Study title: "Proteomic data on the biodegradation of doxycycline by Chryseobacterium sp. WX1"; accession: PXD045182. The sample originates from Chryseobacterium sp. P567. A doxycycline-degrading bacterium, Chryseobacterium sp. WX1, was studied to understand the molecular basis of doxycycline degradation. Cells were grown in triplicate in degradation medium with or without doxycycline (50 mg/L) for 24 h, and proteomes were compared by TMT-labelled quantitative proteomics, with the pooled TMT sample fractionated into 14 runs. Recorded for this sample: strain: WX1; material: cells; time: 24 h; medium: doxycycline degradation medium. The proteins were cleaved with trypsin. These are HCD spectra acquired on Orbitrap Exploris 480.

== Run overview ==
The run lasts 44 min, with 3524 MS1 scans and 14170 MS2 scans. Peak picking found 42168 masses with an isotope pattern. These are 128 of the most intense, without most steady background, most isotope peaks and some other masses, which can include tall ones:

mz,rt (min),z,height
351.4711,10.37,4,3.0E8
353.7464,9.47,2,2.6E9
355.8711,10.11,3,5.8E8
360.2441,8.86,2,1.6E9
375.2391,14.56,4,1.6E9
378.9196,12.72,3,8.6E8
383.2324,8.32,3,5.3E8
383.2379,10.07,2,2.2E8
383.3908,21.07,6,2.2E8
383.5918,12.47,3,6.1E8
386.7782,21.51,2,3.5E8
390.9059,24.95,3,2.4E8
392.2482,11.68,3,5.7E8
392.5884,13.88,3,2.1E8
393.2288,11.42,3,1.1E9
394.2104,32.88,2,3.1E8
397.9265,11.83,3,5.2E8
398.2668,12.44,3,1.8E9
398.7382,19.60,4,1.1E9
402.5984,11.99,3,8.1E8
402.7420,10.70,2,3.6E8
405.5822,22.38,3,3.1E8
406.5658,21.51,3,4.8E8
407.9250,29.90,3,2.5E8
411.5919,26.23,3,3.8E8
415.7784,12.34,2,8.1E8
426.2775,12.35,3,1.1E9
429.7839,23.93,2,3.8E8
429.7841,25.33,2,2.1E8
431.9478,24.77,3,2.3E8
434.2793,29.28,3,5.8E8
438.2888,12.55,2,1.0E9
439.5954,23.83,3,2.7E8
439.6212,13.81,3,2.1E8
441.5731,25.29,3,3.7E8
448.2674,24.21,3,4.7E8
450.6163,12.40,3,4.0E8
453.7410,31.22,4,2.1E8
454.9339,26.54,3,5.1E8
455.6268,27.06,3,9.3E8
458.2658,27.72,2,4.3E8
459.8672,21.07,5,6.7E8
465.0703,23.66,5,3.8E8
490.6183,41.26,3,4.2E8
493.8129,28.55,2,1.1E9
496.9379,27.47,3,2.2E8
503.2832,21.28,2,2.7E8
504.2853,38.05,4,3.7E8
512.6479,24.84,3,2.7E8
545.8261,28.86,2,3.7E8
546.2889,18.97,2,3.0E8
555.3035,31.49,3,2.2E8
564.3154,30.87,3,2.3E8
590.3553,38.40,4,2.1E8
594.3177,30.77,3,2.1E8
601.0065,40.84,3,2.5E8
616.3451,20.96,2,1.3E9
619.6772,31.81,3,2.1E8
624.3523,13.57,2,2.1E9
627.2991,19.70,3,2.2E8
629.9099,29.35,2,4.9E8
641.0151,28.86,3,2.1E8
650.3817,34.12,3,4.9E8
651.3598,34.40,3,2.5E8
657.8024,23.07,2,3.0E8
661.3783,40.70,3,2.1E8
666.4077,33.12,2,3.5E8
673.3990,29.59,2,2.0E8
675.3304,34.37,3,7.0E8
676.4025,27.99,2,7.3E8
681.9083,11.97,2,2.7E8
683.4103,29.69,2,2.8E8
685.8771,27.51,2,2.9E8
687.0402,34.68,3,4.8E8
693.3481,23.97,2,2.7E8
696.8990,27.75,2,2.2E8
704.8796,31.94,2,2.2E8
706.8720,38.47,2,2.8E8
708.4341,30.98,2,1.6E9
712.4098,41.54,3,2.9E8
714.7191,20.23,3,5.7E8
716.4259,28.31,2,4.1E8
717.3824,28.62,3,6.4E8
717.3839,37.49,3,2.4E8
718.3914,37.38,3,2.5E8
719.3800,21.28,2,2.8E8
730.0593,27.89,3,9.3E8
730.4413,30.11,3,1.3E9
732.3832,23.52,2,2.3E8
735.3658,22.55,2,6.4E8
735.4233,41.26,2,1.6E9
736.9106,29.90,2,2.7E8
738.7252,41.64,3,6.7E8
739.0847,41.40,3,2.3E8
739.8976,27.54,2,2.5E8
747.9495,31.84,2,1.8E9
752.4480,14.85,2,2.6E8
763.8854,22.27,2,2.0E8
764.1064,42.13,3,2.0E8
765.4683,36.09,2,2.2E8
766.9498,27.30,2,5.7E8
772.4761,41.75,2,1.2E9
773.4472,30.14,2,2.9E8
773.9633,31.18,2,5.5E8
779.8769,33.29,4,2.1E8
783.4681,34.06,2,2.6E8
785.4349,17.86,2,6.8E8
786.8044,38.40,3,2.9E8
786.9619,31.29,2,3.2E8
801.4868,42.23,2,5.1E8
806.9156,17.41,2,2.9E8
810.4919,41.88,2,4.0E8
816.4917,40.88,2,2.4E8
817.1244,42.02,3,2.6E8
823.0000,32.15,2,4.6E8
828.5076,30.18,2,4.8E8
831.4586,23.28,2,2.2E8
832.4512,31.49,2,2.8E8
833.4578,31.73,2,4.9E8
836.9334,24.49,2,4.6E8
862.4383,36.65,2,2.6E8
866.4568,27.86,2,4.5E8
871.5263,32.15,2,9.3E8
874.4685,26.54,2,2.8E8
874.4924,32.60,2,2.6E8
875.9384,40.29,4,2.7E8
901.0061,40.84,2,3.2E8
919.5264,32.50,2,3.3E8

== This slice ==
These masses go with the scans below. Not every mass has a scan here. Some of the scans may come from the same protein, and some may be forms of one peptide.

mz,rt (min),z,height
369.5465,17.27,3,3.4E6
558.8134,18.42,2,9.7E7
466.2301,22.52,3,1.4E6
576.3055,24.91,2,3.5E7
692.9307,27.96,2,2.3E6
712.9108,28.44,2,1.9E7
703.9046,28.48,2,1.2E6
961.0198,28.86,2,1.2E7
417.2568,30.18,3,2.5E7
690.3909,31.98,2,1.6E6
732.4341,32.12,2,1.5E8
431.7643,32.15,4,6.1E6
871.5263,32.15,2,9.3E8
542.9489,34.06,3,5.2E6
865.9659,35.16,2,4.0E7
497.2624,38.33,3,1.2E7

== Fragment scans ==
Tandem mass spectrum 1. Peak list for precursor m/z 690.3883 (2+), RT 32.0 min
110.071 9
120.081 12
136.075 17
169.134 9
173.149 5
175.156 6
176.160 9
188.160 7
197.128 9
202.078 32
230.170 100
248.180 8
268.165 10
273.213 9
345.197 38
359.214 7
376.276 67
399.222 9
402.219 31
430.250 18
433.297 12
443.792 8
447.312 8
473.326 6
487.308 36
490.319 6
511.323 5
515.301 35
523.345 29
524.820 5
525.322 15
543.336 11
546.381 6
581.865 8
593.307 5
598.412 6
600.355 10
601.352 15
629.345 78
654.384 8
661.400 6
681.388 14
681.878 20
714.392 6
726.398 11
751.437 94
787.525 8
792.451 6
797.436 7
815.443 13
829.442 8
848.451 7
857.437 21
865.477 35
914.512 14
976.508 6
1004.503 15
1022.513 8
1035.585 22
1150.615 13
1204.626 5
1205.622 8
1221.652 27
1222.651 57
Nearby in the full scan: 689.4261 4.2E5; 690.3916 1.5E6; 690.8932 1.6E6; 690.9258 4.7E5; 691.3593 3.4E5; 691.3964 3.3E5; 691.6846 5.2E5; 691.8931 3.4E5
Match: [TMT6plex]-N[Deamidated]GINPMFK[TMT6plex] 0.99
From: Nicotinate phosphoribosyltransferase (pncB, A0A411DNK0, Chryseobacterium indologenes)
Interpreted peaks:
* 120.081 = F immonium
* 230.170 = tag ion
* 345.197 = b1+
* 376.276 = y1+
* 402.219 = b2+
* 487.308 = a3+
* 515.301 = b3+
* 523.345 = y2+
* 601.352 = a4+
* 629.345 = b4+
* 654.384 = y3+
* 681.388 = precursor-H2O++
* 681.878 = precursor-NH3++
* 726.398 = b5+
* 751.437 = y4+
* 829.442 = a6+
* 848.451 = y5-NH3+
* 857.437 = b6+
* 865.477 = y5+
* 976.508 = a7+
* 1004.503 = b7+
* 1035.585 = y7+

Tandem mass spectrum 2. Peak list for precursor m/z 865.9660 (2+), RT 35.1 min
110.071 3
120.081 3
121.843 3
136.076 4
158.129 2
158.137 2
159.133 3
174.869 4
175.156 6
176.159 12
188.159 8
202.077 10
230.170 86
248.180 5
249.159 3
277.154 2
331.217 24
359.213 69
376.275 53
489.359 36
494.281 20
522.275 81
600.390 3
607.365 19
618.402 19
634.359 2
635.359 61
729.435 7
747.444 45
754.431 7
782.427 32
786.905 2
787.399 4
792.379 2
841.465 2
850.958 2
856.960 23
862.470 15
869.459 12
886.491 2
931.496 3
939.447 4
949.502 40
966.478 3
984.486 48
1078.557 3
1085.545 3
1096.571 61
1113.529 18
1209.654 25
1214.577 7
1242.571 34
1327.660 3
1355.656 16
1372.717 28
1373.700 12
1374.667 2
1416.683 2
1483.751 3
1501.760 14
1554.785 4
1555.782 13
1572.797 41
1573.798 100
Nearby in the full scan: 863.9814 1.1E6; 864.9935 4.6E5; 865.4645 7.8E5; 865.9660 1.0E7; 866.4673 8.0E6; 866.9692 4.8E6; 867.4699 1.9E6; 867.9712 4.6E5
Match: [TMT6plex]-EYIFSDEELK[TMT6plex] 0.99
From: Alpha/beta hydrolase (EU348_06875, A0A411DKM3, Chryseobacterium indologenes)
Interpreted peaks:
* 120.081 = F immonium
* 136.076 = Y immonium
* 230.170 = tag ion
* 249.159 = int. YI-CO
* 277.154 = int. YI
* 331.217 = a1+
* 359.213 = b1+
* 376.275 = y1+
* 489.359 = y2+
* 494.281 = a2+
* 522.275 = b2+
* 600.390 = y3-H2O+
* 607.365 = a3+
* 618.402 = y3+
* 635.359 = b3+
* 729.435 = y4-H2O+
* 747.444 = y4+
* 754.431 = a4+
* 782.427 = b4+
* 841.465 = a5+
* 856.960 = precursor-H2O++
* 862.470 = y5+
* 869.459 = b5+
* 931.496 = y6-H2O+
* 949.502 = y6+
* 966.478 = b6-H2O+
* 984.486 = b6+
* 1078.557 = y7-H2O+
* 1096.571 = y7+
* 1113.529 = b7+
* 1209.654 = y8+
* 1214.577 = a8+
* 1242.571 = b8+
* 1327.660 = a9+
* 1355.656 = b9+
* 1372.717 = y9+

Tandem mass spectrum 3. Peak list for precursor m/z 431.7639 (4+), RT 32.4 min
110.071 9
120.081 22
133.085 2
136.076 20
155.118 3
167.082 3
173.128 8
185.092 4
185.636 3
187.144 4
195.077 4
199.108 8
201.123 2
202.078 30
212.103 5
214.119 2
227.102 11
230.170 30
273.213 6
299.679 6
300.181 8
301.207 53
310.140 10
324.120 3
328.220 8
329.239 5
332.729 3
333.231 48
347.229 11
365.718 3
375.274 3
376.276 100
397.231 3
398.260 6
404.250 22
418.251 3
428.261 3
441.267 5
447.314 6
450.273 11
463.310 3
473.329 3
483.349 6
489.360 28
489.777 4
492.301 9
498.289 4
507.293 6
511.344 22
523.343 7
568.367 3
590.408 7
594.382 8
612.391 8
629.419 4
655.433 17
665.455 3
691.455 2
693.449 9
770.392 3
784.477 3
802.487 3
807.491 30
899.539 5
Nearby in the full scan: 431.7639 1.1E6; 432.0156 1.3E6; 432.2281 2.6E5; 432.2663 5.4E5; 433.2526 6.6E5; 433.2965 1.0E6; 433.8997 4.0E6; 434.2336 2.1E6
Match: [TMT6plex]-APLTVNPE[Dehydrated]TTIK[TMT6plex] 0.45; or [TMT6plex]-APLTVNPET[Dehydrated]TIK[TMT6plex] 0.35; or [TMT6plex]-APLT[Dehydrated]VNPETTIK[TMT6plex] 0.05
From: CBS domain-containing protein (EU348_01205, A0A411DHM5, Chryseobacterium indologenes)
Interpreted peaks, taking the likeliest candidate:
* 173.128 = int. TV-CO
* 201.123 = int. TV
* 212.103 = int. NP
* 214.119 = int. VN
* 230.170 = tag ion
* 273.213 = a1+
* 301.207 = b1+
* 310.140 = int. PE[Dehydrated]T
* 376.276 = y1+
* 398.260 = b2+
* 441.267 = y6-H2O++
* 450.273 = y6++
* 483.349 = a3+
* 489.360 = y2+
* 498.289 = y7-H2O++
* 507.293 = y7++
* 511.344 = b3+
* 590.408 = y3+
* 594.382 = b4-H2O+
* 612.391 = b4+
* 691.455 = y4+
* 693.449 = b5-H2O+
* 784.477 = y5-H2O+
* 802.487 = y5+
* 807.491 = b6-H2O+
* 899.539 = y6+

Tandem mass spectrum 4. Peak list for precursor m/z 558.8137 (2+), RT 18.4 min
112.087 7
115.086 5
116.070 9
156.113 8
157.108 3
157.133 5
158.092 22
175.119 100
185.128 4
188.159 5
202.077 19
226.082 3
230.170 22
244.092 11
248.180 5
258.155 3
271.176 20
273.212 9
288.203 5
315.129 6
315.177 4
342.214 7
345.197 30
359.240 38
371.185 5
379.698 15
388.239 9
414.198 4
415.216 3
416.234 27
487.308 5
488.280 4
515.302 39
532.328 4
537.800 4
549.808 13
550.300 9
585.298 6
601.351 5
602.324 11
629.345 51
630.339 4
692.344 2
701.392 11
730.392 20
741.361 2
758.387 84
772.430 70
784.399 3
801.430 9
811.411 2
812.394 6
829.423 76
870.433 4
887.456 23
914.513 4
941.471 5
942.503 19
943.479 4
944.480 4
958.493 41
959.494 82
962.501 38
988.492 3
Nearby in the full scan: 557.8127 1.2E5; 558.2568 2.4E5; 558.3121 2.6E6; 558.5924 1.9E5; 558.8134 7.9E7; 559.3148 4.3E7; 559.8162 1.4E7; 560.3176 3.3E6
Match: [TMT6plex]-DAVNEALR 0.99
From: Tryptophan synthase beta chain (trpB, A0A0N0ZX50, Chryseobacterium indologenes)
Interpreted peaks:
* 112.087 = R-NH3 immonium
* 157.108 = y1-H2O+
* 157.133 = int. AL-CO
* 158.092 = y1-NH3+
* 175.119 = y1+
* 185.128 = int. AL
* 226.082 = int. NE-H2O
* 230.170 = tag ion
* 244.092 = int. NE
* 271.176 = y2-NH3+
* 288.203 = y2+
* 315.129 = int. NEA
* 342.214 = y3-NH3+
* 345.197 = b1+
* 359.240 = y3+
* 388.239 = a2+
* 414.198 = int. AVNE
* 416.234 = b2+
* 487.308 = a3+
* 488.280 = y4+
* 515.302 = b3+
* 549.808 = precursor-H2O++
* 550.300 = precursor-NH3++
* 585.298 = y5-NH3+
* 601.351 = a4+
* 602.324 = y5+
* 629.345 = b4+
* 701.392 = y6+
* 730.392 = a5+
* 741.361 = b5-NH3+
* 758.387 = b5+
* 772.430 = y7+
* 801.430 = a6+
* 811.411 = b6-H2O+
* 812.394 = b6-NH3+
* 829.423 = b6+
* 914.513 = a7+
* 942.503 = b7+

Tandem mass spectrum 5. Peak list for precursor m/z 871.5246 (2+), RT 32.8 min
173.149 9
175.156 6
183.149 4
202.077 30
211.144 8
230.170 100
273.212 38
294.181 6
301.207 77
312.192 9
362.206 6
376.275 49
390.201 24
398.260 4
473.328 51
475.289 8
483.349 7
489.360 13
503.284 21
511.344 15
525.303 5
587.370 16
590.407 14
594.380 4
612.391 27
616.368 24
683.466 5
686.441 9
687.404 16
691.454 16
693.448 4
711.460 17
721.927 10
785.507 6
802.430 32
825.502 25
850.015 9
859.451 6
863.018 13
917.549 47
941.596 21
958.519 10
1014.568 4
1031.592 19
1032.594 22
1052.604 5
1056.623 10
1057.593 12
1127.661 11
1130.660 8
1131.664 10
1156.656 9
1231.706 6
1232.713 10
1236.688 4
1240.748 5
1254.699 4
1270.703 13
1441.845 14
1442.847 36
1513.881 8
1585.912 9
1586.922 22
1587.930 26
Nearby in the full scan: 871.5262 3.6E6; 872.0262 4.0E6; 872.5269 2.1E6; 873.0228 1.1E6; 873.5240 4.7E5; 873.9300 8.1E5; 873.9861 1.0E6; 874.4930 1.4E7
Match: [TMT6plex]-APLTVNPETTIK[TMT6plex] 0.99
From: CBS domain-containing protein (EU348_01205, A0A411DHM5, Chryseobacterium indologenes)
Interpreted peaks:
* 183.149 = int. PL-CO
* 211.144 = int. PL
* 230.170 = tag ion
* 273.212 = a1+
* 294.181 = int. PLT-H2O
* 301.207 = b1+
* 312.192 = int. PLT
* 376.275 = y1+
* 398.260 = b2+
* 483.349 = a3+
* 489.360 = y2+
* 511.344 = b3+
* 525.303 = int. PLTVN
* 590.407 = y3+
* 594.380 = b4-H2O+
* 612.391 = b4+
* 683.466 = a5+
* 691.454 = y4+
* 693.448 = b5-H2O+
* 711.460 = b5+
* 825.502 = b6+
* 863.018 = precursor-NH3++
* 917.549 = y6+
* 1014.568 = y7-NH3+
* 1031.592 = y7+
* 1032.594 = y7+ isotope
* 1130.660 = y8+
* 1131.664 = y8+ isotope
* 1231.706 = y9+
* 1441.845 = y11+

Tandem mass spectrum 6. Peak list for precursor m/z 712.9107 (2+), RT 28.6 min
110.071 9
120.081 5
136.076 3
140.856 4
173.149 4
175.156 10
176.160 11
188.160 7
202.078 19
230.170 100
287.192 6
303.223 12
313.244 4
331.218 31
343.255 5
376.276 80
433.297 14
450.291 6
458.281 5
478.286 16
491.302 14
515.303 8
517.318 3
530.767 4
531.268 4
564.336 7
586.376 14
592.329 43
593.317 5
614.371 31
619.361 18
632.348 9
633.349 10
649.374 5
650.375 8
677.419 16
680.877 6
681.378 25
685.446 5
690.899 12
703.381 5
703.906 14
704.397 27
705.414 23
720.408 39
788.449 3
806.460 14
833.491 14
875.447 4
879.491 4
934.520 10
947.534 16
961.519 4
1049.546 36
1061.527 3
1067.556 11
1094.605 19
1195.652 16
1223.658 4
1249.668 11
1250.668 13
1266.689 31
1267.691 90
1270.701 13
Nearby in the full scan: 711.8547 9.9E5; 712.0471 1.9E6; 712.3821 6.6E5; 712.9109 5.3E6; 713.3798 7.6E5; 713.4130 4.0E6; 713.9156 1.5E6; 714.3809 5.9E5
Match: [TMT6plex]-TFNITQN[Deamidated]K[TMT6plex] 0.99
From: TonB-dependent receptor (EU348_19055, A0A411DS12, Chryseobacterium indologenes)
Interpreted peaks:
* 120.081 = F immonium
* 230.170 = tag ion
* 303.223 = a1+
* 331.218 = b1+
* 376.276 = y1+
* 450.291 = a2+
* 478.286 = b2+
* 491.302 = y2+
* 564.336 = a3+
* 592.329 = b3+
* 619.361 = y3+
* 677.419 = a4+
* 703.381 = y4-NH3+
* 703.906 = precursor-H2O++
* 704.397 = precursor-NH3++
* 705.414 = b4+
* 720.408 = y4+
* 788.449 = b5-H2O+
* 806.460 = b5+
* 833.491 = y5+
* 934.520 = b6+
* 947.534 = y6+
* 1049.546 = b7+
* 1094.605 = y7+

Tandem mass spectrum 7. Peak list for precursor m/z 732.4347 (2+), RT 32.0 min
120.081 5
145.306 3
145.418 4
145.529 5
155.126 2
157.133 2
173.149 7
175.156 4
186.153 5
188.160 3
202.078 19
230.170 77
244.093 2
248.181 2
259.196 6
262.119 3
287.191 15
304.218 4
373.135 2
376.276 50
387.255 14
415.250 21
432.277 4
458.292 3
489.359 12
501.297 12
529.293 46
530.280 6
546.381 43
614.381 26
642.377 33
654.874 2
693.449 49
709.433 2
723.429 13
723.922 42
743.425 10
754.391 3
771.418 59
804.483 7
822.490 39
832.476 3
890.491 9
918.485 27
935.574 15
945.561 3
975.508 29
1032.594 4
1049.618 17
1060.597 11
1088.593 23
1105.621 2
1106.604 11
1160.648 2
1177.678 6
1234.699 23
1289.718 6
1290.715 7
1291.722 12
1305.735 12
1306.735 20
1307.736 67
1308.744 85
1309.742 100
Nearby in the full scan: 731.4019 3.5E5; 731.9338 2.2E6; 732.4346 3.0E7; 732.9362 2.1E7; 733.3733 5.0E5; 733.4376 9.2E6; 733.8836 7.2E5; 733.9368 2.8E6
Match: [TMT6plex]-GQNIEFGLK[TMT6plex] 0.99
From: TonB-dependent siderophore receptor (EU348_19685, A0A411DSC4, Chryseobacterium indologenes)
Interpreted peaks:
* 120.081 = F immonium
* 230.170 = tag ion
* 259.196 = a1+
* 287.191 = b1+
* 376.276 = y1+
* 387.255 = a2+
* 415.250 = b2+
* 489.359 = y2+
* 501.297 = a3+
* 529.293 = b3+
* 546.381 = y3+
* 614.381 = a4+
* 642.377 = b4+
* 693.449 = y4+
* 723.429 = precursor-H2O++
* 723.922 = precursor-NH3++
* 743.425 = a5+
* 754.391 = b5-NH3+
* 771.418 = b5+
* 804.483 = y5-H2O+
* 822.490 = y5+
* 890.491 = a6+
* 918.485 = b6+
* 935.574 = y6+
* 975.508 = b7+
* 1032.594 = y7-NH3+
* 1049.618 = y7+
* 1060.597 = a8+
* 1088.593 = b8+
* 1160.648 = y8-NH3+
* 1177.678 = y8+

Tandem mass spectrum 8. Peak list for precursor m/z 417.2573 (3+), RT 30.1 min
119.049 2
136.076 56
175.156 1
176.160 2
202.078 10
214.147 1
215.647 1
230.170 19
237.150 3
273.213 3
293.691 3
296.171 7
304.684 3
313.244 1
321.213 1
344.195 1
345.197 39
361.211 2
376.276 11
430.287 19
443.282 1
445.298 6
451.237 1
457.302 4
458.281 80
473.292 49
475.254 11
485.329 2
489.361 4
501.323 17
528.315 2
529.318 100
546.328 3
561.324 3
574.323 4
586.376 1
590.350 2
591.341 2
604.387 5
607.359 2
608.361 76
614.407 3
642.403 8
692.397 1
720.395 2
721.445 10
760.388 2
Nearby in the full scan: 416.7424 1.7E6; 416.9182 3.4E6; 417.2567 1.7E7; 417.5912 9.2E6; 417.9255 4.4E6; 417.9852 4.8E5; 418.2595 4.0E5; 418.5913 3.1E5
Match: [TMT6plex]-DLALYS[Dehydrated]K[TMT6plex] 0.90
From: Alpha/beta hydrolase (EU348_06875, A0A411DKM3, Chryseobacterium indologenes)
Interpreted peaks:
* 136.076 = Y immonium
* 214.147 = y2-H2O++
* 230.170 = tag ion
* 296.171 = y3-NH3++
* 304.684 = y3++
* 345.197 = b1+
* 376.276 = y1+
* 430.287 = a2+
* 445.298 = y2+
* 458.281 = b2+
* 501.323 = a3+
* 529.318 = b3+
* 590.350 = y3-H2O+
* 608.361 = y3+
* 614.407 = a4+
* 642.403 = b4+
* 721.445 = y4+

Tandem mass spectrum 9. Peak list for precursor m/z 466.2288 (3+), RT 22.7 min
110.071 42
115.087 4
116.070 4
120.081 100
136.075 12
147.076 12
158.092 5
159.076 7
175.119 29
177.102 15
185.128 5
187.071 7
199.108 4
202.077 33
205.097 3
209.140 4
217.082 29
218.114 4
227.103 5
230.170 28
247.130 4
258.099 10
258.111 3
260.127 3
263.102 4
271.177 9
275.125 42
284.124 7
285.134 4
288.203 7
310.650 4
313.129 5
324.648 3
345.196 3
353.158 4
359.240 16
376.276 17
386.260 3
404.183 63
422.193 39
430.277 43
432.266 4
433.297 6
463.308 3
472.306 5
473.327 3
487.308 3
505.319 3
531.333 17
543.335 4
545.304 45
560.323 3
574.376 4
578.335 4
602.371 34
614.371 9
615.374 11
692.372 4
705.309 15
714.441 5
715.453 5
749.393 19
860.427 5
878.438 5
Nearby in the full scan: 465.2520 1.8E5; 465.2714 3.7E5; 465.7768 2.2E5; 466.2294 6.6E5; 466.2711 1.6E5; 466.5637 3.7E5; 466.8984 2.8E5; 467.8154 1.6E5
Match: HHFPEGFDAALR 0.99
From: Nicotinate phosphoribosyltransferase (pncB, A0A411DNK0, Chryseobacterium indologenes)
Interpreted peaks:
* 110.071 = H immonium
* 120.081 = F immonium
* 158.092 = y1-NH3+
* 159.076 = int. EG-CO
* 175.119 = y1+
* 177.102 = int. GF-CO
* 185.128 = int. AL
* 187.071 = int. EG
* 199.108 = int. PE-CO
* 205.097 = int. GF
* 227.103 = int. PE
* 247.130 = a2+
* 260.127 = b4++
* 263.102 = int. FD
* 271.177 = y2-NH3+
* 275.125 = b2+
* 284.124 = int. PEG
* 285.134 = int. HF
* 288.203 = y2+
* 324.648 = b5++
* 353.158 = b6++
* 359.240 = y3+
* 404.183 = b3-H2O+
* 422.193 = b3+
* 430.277 = y4+
* 545.304 = y5+
* 692.372 = y6+
* 705.309 = b6+
* 749.393 = y7+
* 860.427 = y8-H2O+
* 878.438 = y8+

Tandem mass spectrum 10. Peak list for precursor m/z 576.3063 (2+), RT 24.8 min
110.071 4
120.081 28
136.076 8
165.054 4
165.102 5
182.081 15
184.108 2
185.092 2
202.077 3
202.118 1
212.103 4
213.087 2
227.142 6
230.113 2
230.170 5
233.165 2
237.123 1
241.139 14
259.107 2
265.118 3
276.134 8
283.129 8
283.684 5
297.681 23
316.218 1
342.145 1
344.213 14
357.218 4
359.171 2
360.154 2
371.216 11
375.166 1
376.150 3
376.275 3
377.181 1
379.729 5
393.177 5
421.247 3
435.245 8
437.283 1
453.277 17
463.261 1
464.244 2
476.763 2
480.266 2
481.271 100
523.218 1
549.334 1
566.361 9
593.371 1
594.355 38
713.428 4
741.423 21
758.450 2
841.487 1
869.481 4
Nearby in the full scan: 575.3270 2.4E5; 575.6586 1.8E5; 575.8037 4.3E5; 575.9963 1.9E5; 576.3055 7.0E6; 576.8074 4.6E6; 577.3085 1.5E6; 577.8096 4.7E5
Match: [TMT6plex]-NHIFQTY 0.99
From: TonB-dependent siderophore receptor (EU348_19685, A0A411DSC4, Chryseobacterium indologenes)
Interpreted peaks:
* 110.071 = H immonium
* 120.081 = F immonium
* 136.076 = Y immonium
* 182.081 = y1+
* 202.118 = int. QT-CO
* 212.103 = int. QT-H2O
* 230.113 = int. QT
* 230.170 = tag ion
* 265.118 = y2-H2O+
* 276.134 = int. FQ
* 283.129 = y2+
* 316.218 = a1+
* 344.213 = b1+
* 359.171 = int. FQT-H2O
* 371.216 = b4++
* 377.181 = int. FQT
* 393.177 = y3-H2O+
* 435.245 = b5++
* 453.277 = a2+
* 463.261 = b2-H2O+
* 464.244 = b2-NH3+
* 476.763 = b6-H2O++
* 481.271 = b2+
* 566.361 = a3+
* 594.355 = b3+
* 713.428 = a4+
* 741.423 = b4+
* 841.487 = a5+
* 869.481 = b5+

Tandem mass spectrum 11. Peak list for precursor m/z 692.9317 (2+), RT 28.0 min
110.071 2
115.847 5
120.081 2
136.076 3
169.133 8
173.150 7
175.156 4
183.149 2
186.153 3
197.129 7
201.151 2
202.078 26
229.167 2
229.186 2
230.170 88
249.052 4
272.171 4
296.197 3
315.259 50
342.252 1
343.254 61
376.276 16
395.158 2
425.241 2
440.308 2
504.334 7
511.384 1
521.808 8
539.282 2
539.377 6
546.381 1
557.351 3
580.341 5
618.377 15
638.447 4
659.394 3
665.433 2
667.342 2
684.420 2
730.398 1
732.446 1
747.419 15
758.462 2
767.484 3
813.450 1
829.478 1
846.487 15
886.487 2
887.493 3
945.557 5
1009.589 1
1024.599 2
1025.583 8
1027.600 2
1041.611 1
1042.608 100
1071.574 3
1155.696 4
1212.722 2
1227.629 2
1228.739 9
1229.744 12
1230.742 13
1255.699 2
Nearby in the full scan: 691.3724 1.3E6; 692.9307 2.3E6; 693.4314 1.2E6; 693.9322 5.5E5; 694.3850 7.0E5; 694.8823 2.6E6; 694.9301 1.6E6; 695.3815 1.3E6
Match: [TMT6plex]-IPVVENQK[TMT6plex] 0.99
From: CBS domain-containing protein (EU348_01205, A0A411DHM5, Chryseobacterium indologenes)
Interpreted peaks:
* 169.133 = int. PV-CO
* 197.129 = int. PV
* 230.170 = tag ion
* 296.197 = int. PVV
* 315.259 = a1+
* 343.254 = b1+
* 376.276 = y1+
* 425.241 = int. PVVE
* 440.308 = b2+
* 504.334 = y2+
* 511.384 = a3+
* 521.808 = y7++
* 539.282 = int. PVVEN
* 539.377 = b3+
* 618.377 = y3+
* 638.447 = b4+
* 667.342 = int. PVVENQ
* 684.420 = precursor-NH3++
* 730.398 = y4-NH3+
* 747.419 = y4+
* 767.484 = b5+
* 846.487 = y5+
* 945.557 = y6+
* 1009.589 = b7+
* 1024.599 = y7-H2O+
* 1025.583 = y7-NH3+
* 1042.608 = y7+

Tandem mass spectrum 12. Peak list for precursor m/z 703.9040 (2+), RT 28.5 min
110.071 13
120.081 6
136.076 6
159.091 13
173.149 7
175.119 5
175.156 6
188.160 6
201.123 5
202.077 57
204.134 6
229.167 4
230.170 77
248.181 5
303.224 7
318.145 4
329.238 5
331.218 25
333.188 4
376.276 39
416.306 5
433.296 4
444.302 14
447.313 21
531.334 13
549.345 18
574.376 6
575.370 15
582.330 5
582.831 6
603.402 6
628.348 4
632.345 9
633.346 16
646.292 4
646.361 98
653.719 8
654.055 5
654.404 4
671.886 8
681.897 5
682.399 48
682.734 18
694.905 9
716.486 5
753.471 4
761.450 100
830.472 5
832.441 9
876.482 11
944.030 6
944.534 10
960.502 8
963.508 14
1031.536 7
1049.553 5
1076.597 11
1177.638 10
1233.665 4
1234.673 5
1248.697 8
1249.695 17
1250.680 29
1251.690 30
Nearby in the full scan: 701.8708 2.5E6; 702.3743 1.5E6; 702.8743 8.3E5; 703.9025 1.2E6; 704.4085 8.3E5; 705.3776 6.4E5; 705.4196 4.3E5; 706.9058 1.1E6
Match: [TMT6plex]-TLSN[Deamidated]WQAK[TMT6plex] 0.99
From: TonB-dependent siderophore receptor (EU348_19685, A0A411DSC4, Chryseobacterium indologenes)
Interpreted peaks:
* 159.091 = W immonium
* 201.123 = int. LS
* 230.170 = tag ion
* 303.224 = a1+
* 331.218 = b1+
* 376.276 = y1+
* 416.306 = a2+
* 444.302 = b2+
* 447.313 = y2+
* 531.334 = b3+
* 575.370 = y3+
* 628.348 = b4-H2O+
* 646.361 = b4+
* 694.905 = precursor-H2O++
* 761.450 = y4+
* 832.441 = b5+
* 876.482 = y5+
* 960.502 = b6+
* 963.508 = y6+
* 1031.536 = b7+
* 1076.597 = y7+

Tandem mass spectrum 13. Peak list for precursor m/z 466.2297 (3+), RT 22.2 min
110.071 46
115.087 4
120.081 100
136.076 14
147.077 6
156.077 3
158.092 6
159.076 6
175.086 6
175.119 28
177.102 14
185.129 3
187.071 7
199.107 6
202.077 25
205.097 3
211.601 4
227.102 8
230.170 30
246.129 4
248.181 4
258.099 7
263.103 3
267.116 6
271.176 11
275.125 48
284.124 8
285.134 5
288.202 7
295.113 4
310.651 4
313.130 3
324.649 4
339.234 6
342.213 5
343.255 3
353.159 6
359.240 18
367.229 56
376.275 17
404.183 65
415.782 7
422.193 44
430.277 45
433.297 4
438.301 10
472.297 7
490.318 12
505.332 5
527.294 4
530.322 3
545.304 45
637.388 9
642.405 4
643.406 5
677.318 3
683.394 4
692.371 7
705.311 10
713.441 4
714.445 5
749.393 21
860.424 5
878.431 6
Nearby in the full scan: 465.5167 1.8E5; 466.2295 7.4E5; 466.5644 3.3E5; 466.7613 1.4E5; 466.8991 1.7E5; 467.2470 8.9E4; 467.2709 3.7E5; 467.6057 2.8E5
Same precursor as scan 9. Recurring here: that scan's y1+, y2+, y3+, y4+, y5+, y6+, y7+ and y8+.
Match: HHFPEGFDAALR 0.99
From: Nicotinate phosphoribosyltransferase (pncB, A0A411DNK0, Chryseobacterium indologenes)
Interpreted peaks:
* 110.071 = H immonium
* 120.081 = F immonium
* 158.092 = y1-NH3+
* 159.076 = int. EG-CO
* 175.119 = y1+
* 177.102 = int. GF-CO
* 185.129 = int. AL
* 187.071 = int. EG
* 199.107 = int. PE-CO
* 205.097 = int. GF
* 211.601 = b3++
* 227.102 = int. PE
* 263.103 = int. FD
* 271.176 = y2-NH3+
* 275.125 = b2+
* 284.124 = int. PEG
* 285.134 = int. HF
* 288.202 = y2+
* 324.649 = b5++
* 342.213 = y3-NH3+
* 353.159 = b6++
* 359.240 = y3+
* 404.183 = b3-H2O+
* 422.193 = b3+
* 430.277 = y4+
* 527.294 = y5-H2O+
* 545.304 = y5+
* 677.318 = a6+
* 692.371 = y6+
* 705.311 = b6+
* 749.393 = y7+
* 860.424 = y8-H2O+
* 878.431 = y8+

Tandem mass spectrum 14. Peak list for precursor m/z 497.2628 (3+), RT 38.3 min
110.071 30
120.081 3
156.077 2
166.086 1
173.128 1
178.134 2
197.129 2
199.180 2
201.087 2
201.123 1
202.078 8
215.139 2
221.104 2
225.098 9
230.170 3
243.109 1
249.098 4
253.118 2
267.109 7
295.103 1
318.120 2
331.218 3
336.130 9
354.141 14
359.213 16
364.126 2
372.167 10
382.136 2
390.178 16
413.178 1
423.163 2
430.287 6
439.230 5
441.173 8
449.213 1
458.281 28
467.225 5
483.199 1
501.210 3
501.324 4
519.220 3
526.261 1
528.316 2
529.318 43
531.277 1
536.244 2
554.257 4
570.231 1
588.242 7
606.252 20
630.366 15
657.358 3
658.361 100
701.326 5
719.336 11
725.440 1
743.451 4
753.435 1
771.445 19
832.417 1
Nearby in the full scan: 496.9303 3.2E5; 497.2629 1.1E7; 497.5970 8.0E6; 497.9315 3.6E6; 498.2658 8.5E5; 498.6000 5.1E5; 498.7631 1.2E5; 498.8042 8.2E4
Match: [TMT6plex]-EVAEILSEHSF 0.99
From: CBS domain-containing protein (EU348_01205, A0A411DHM5, Chryseobacterium indologenes)
Interpreted peaks:
* 110.071 = H immonium
* 120.081 = F immonium
* 166.086 = y1+
* 173.128 = int. LS-CO
* 201.087 = int. AE
* 201.123 = int. LS
* 225.098 = int. HS
* 230.170 = tag ion
* 249.098 = int. EH-H2O
* 253.118 = y2+
* 267.109 = int. EH
* 331.218 = a1+
* 336.130 = int. SEH-H2O
* 354.141 = int. SEH
* 359.213 = b1+
* 372.167 = y3-H2O+
* 390.178 = y3+
* 430.287 = a2+
* 441.173 = int. SEHS
* 458.281 = b2+
* 467.225 = int. LSEH
* 501.210 = y4-H2O+
* 501.324 = a3+
* 519.220 = y4+
* 529.318 = b3+
* 588.242 = y5-H2O+
* 606.252 = y5+
* 630.366 = a4+
* 658.361 = b4+
* 701.326 = y6-H2O+
* 719.336 = y6+
* 743.451 = a5+
* 753.435 = b5-H2O+
* 771.445 = b5+
* 832.417 = y7+

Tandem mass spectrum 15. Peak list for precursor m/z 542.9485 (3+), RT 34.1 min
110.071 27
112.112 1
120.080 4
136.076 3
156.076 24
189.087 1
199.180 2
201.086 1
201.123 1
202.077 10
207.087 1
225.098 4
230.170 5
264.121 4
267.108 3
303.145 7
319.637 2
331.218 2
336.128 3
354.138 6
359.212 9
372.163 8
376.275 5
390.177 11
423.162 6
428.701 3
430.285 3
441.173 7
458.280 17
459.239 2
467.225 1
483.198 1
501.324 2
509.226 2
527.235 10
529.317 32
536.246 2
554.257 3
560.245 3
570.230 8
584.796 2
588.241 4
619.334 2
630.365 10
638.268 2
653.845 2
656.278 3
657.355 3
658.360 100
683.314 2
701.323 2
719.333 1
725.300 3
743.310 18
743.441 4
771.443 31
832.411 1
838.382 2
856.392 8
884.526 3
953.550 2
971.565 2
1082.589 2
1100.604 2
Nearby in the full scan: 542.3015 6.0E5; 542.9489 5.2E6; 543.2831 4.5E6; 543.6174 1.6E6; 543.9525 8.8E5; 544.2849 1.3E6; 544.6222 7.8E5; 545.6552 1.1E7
Compared with scan 14, the neutral mass is about 137.06 Da heavier. The peaks in common include that scan's b1+, b2+, b3+, b4+ and b5+. Shifted by that mass: that scan's y1+ to 303.145 (y2+ here), y2+ to 390.177 (y3+ here), y3+ to 527.235 (y4+ here), y4+ to 656.278 (y5+ here), y5+ to 743.310 (y6+ here).
Match: [TMT6plex]-EVAEILSEHSFH 0.99
From: CBS domain-containing protein (EU348_01205, A0A411DHM5, Chryseobacterium indologenes)
Interpreted peaks:
* 110.071 = H immonium
* 120.080 = F immonium
* 156.076 = y1+
* 201.086 = int. AE
* 201.123 = int. LS
* 207.087 = int. HS-H2O
* 225.098 = int. HS
* 230.170 = tag ion
* 264.121 = y4++
* 267.108 = int. EH
* 303.145 = y2+
* 319.637 = y5-H2O++
* 331.218 = a1+
* 336.128 = int. SEH-H2O
* 354.138 = int. SEH
* 359.212 = b1+
* 372.163 = y6++
* 390.177 = y3+
* 428.701 = y7++
* 430.285 = a2+
* 441.173 = int. SEHS
* 458.280 = b2+
* 467.225 = int. LSEH
* 501.324 = a3+
* 509.226 = y4-H2O+
* 527.235 = y4+
* 529.317 = b3+
* 619.334 = b9++
* 630.365 = a4+
* 638.268 = y5-H2O+
* 653.845 = b10-H2O++
* 656.278 = y5+
* 658.360 = b4+
* 725.300 = y6-H2O+
* 743.310 = y6+
* 771.443 = b5+
* 838.382 = y7-H2O+
* 856.392 = y7+
* 884.526 = b6+
* 953.550 = b7-H2O+
* 971.565 = b7+
* 1082.589 = b8-H2O+
* 1100.604 = b8+

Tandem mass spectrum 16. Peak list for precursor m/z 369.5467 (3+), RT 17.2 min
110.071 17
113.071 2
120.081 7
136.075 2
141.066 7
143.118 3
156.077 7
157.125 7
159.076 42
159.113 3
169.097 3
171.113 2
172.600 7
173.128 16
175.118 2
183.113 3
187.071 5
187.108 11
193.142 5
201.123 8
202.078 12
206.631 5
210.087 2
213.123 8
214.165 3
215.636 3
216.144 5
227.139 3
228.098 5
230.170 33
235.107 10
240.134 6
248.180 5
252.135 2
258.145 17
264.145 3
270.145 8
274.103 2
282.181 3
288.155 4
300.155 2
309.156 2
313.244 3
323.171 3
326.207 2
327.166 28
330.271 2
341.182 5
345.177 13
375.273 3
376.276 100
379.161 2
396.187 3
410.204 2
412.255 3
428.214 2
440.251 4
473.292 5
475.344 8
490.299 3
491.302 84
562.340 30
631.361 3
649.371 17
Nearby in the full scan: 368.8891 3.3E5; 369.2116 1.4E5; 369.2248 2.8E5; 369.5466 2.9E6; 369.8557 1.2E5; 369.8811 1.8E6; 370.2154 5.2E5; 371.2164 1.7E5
Match: SAVSISADK[TMT6plex] 0.99
From: Large ribosomal subunit protein uL15 (rplO, A0A411DNF7, Chryseobacterium indologenes)
Interpreted peaks:
* 141.066 = b2-H2O+
* 143.118 = int. AV-CO
* 159.076 = b2+
* 159.113 = int. VS-CO
* 169.097 = int. VS-H2O
* 171.113 = int. AV
* 173.128 = int. SI-CO
* 183.113 = int. SI-H2O
* 187.071 = int. AD
* 187.108 = int. VS
* 201.123 = int. SI
* 230.170 = tag ion
* 240.134 = b3-H2O+
* 258.145 = b3+
* 270.145 = int. SIS-H2O
* 274.103 = int. SAD
* 288.155 = int. SIS
* 327.166 = b4-H2O+
* 345.177 = b4+
* 376.276 = y1+
* 440.251 = b5-H2O+
* 473.292 = y2-H2O+
* 491.302 = y2+
* 562.340 = y3+
* 631.361 = y4-H2O+
* 649.371 = y4+

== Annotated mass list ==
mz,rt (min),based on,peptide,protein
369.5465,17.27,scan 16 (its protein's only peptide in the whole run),SAVSISADK[TMT6plex],rplO (rests on one peptide)
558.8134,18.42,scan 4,[TMT6plex]-DAVNEALR,trpB
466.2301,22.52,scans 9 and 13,HHFPEGFDAALR,pncB
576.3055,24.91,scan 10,[TMT6plex]-NHIFQTY,TonB-dependent siderophore receptor (A0A411DSC4)
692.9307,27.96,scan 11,[TMT6plex]-IPVVENQK[TMT6plex],CBS domain-containing protein (A0A411DHM5)
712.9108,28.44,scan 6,[TMT6plex]-TFNITQN[Deamidated]K[TMT6plex],TonB-dependent receptor (A0A411DS12)
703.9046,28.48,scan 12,[TMT6plex]-TLSN[Deamidated]WQAK[TMT6plex],TonB-dependent siderophore receptor (A0A411DSC4)
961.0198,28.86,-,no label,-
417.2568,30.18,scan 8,[TMT6plex]-DLALYS[Dehydrated]K[TMT6plex],Alpha/beta hydrolase (A0A411DKM3)
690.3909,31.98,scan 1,[TMT6plex]-N[Deamidated]GINPMFK[TMT6plex],pncB
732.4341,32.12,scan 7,[TMT6plex]-GQNIEFGLK[TMT6plex],TonB-dependent siderophore receptor (A0A411DSC4)
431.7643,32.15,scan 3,[TMT6plex]-APLTVNPE[Dehydrated]TTIK[TMT6plex] (site uncertain),CBS domain-containing protein (A0A411DHM5)
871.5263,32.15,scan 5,[TMT6plex]-APLTVNPETTIK[TMT6plex],CBS domain-containing protein (A0A411DHM5)
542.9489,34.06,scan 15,[TMT6plex]-EVAEILSEHSFH,CBS domain-containing protein (A0A411DHM5)
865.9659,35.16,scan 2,[TMT6plex]-EYIFSDEELK[TMT6plex],Alpha/beta hydrolase (A0A411DKM3)
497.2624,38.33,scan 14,[TMT6plex]-EVAEILSEHSF,CBS domain-containing protein (A0A411DHM5)

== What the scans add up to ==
- Scans 1, 9 and 13: 2 peptides of Nicotinate phosphoribosyltransferase (pncB, A0A411DNK0, Chryseobacterium indologenes). These scans cover residues 42-53 and 295-302 of its 392 residues.
- Scans 2 and 8: 2 peptides of Alpha/beta hydrolase (EU348_06875, A0A411DKM3, Chryseobacterium indologenes). These scans cover residues 72-78 and 213-222 of its 284 residues.
- Scans 3, 5, 11, 14 and 15: 4 peptides of CBS domain-containing protein (EU348_01205, A0A411DHM5, Chryseobacterium indologenes). These scans cover residues 39-46 and 92-115 of its 142 residues.
- Scans 7, 10 and 12: 3 peptides of TonB-dependent siderophore receptor (EU348_19685, A0A411DSC4, Chryseobacterium indologenes). These scans cover residues 330-337, 340-346 and 514-522 of its 718 residues.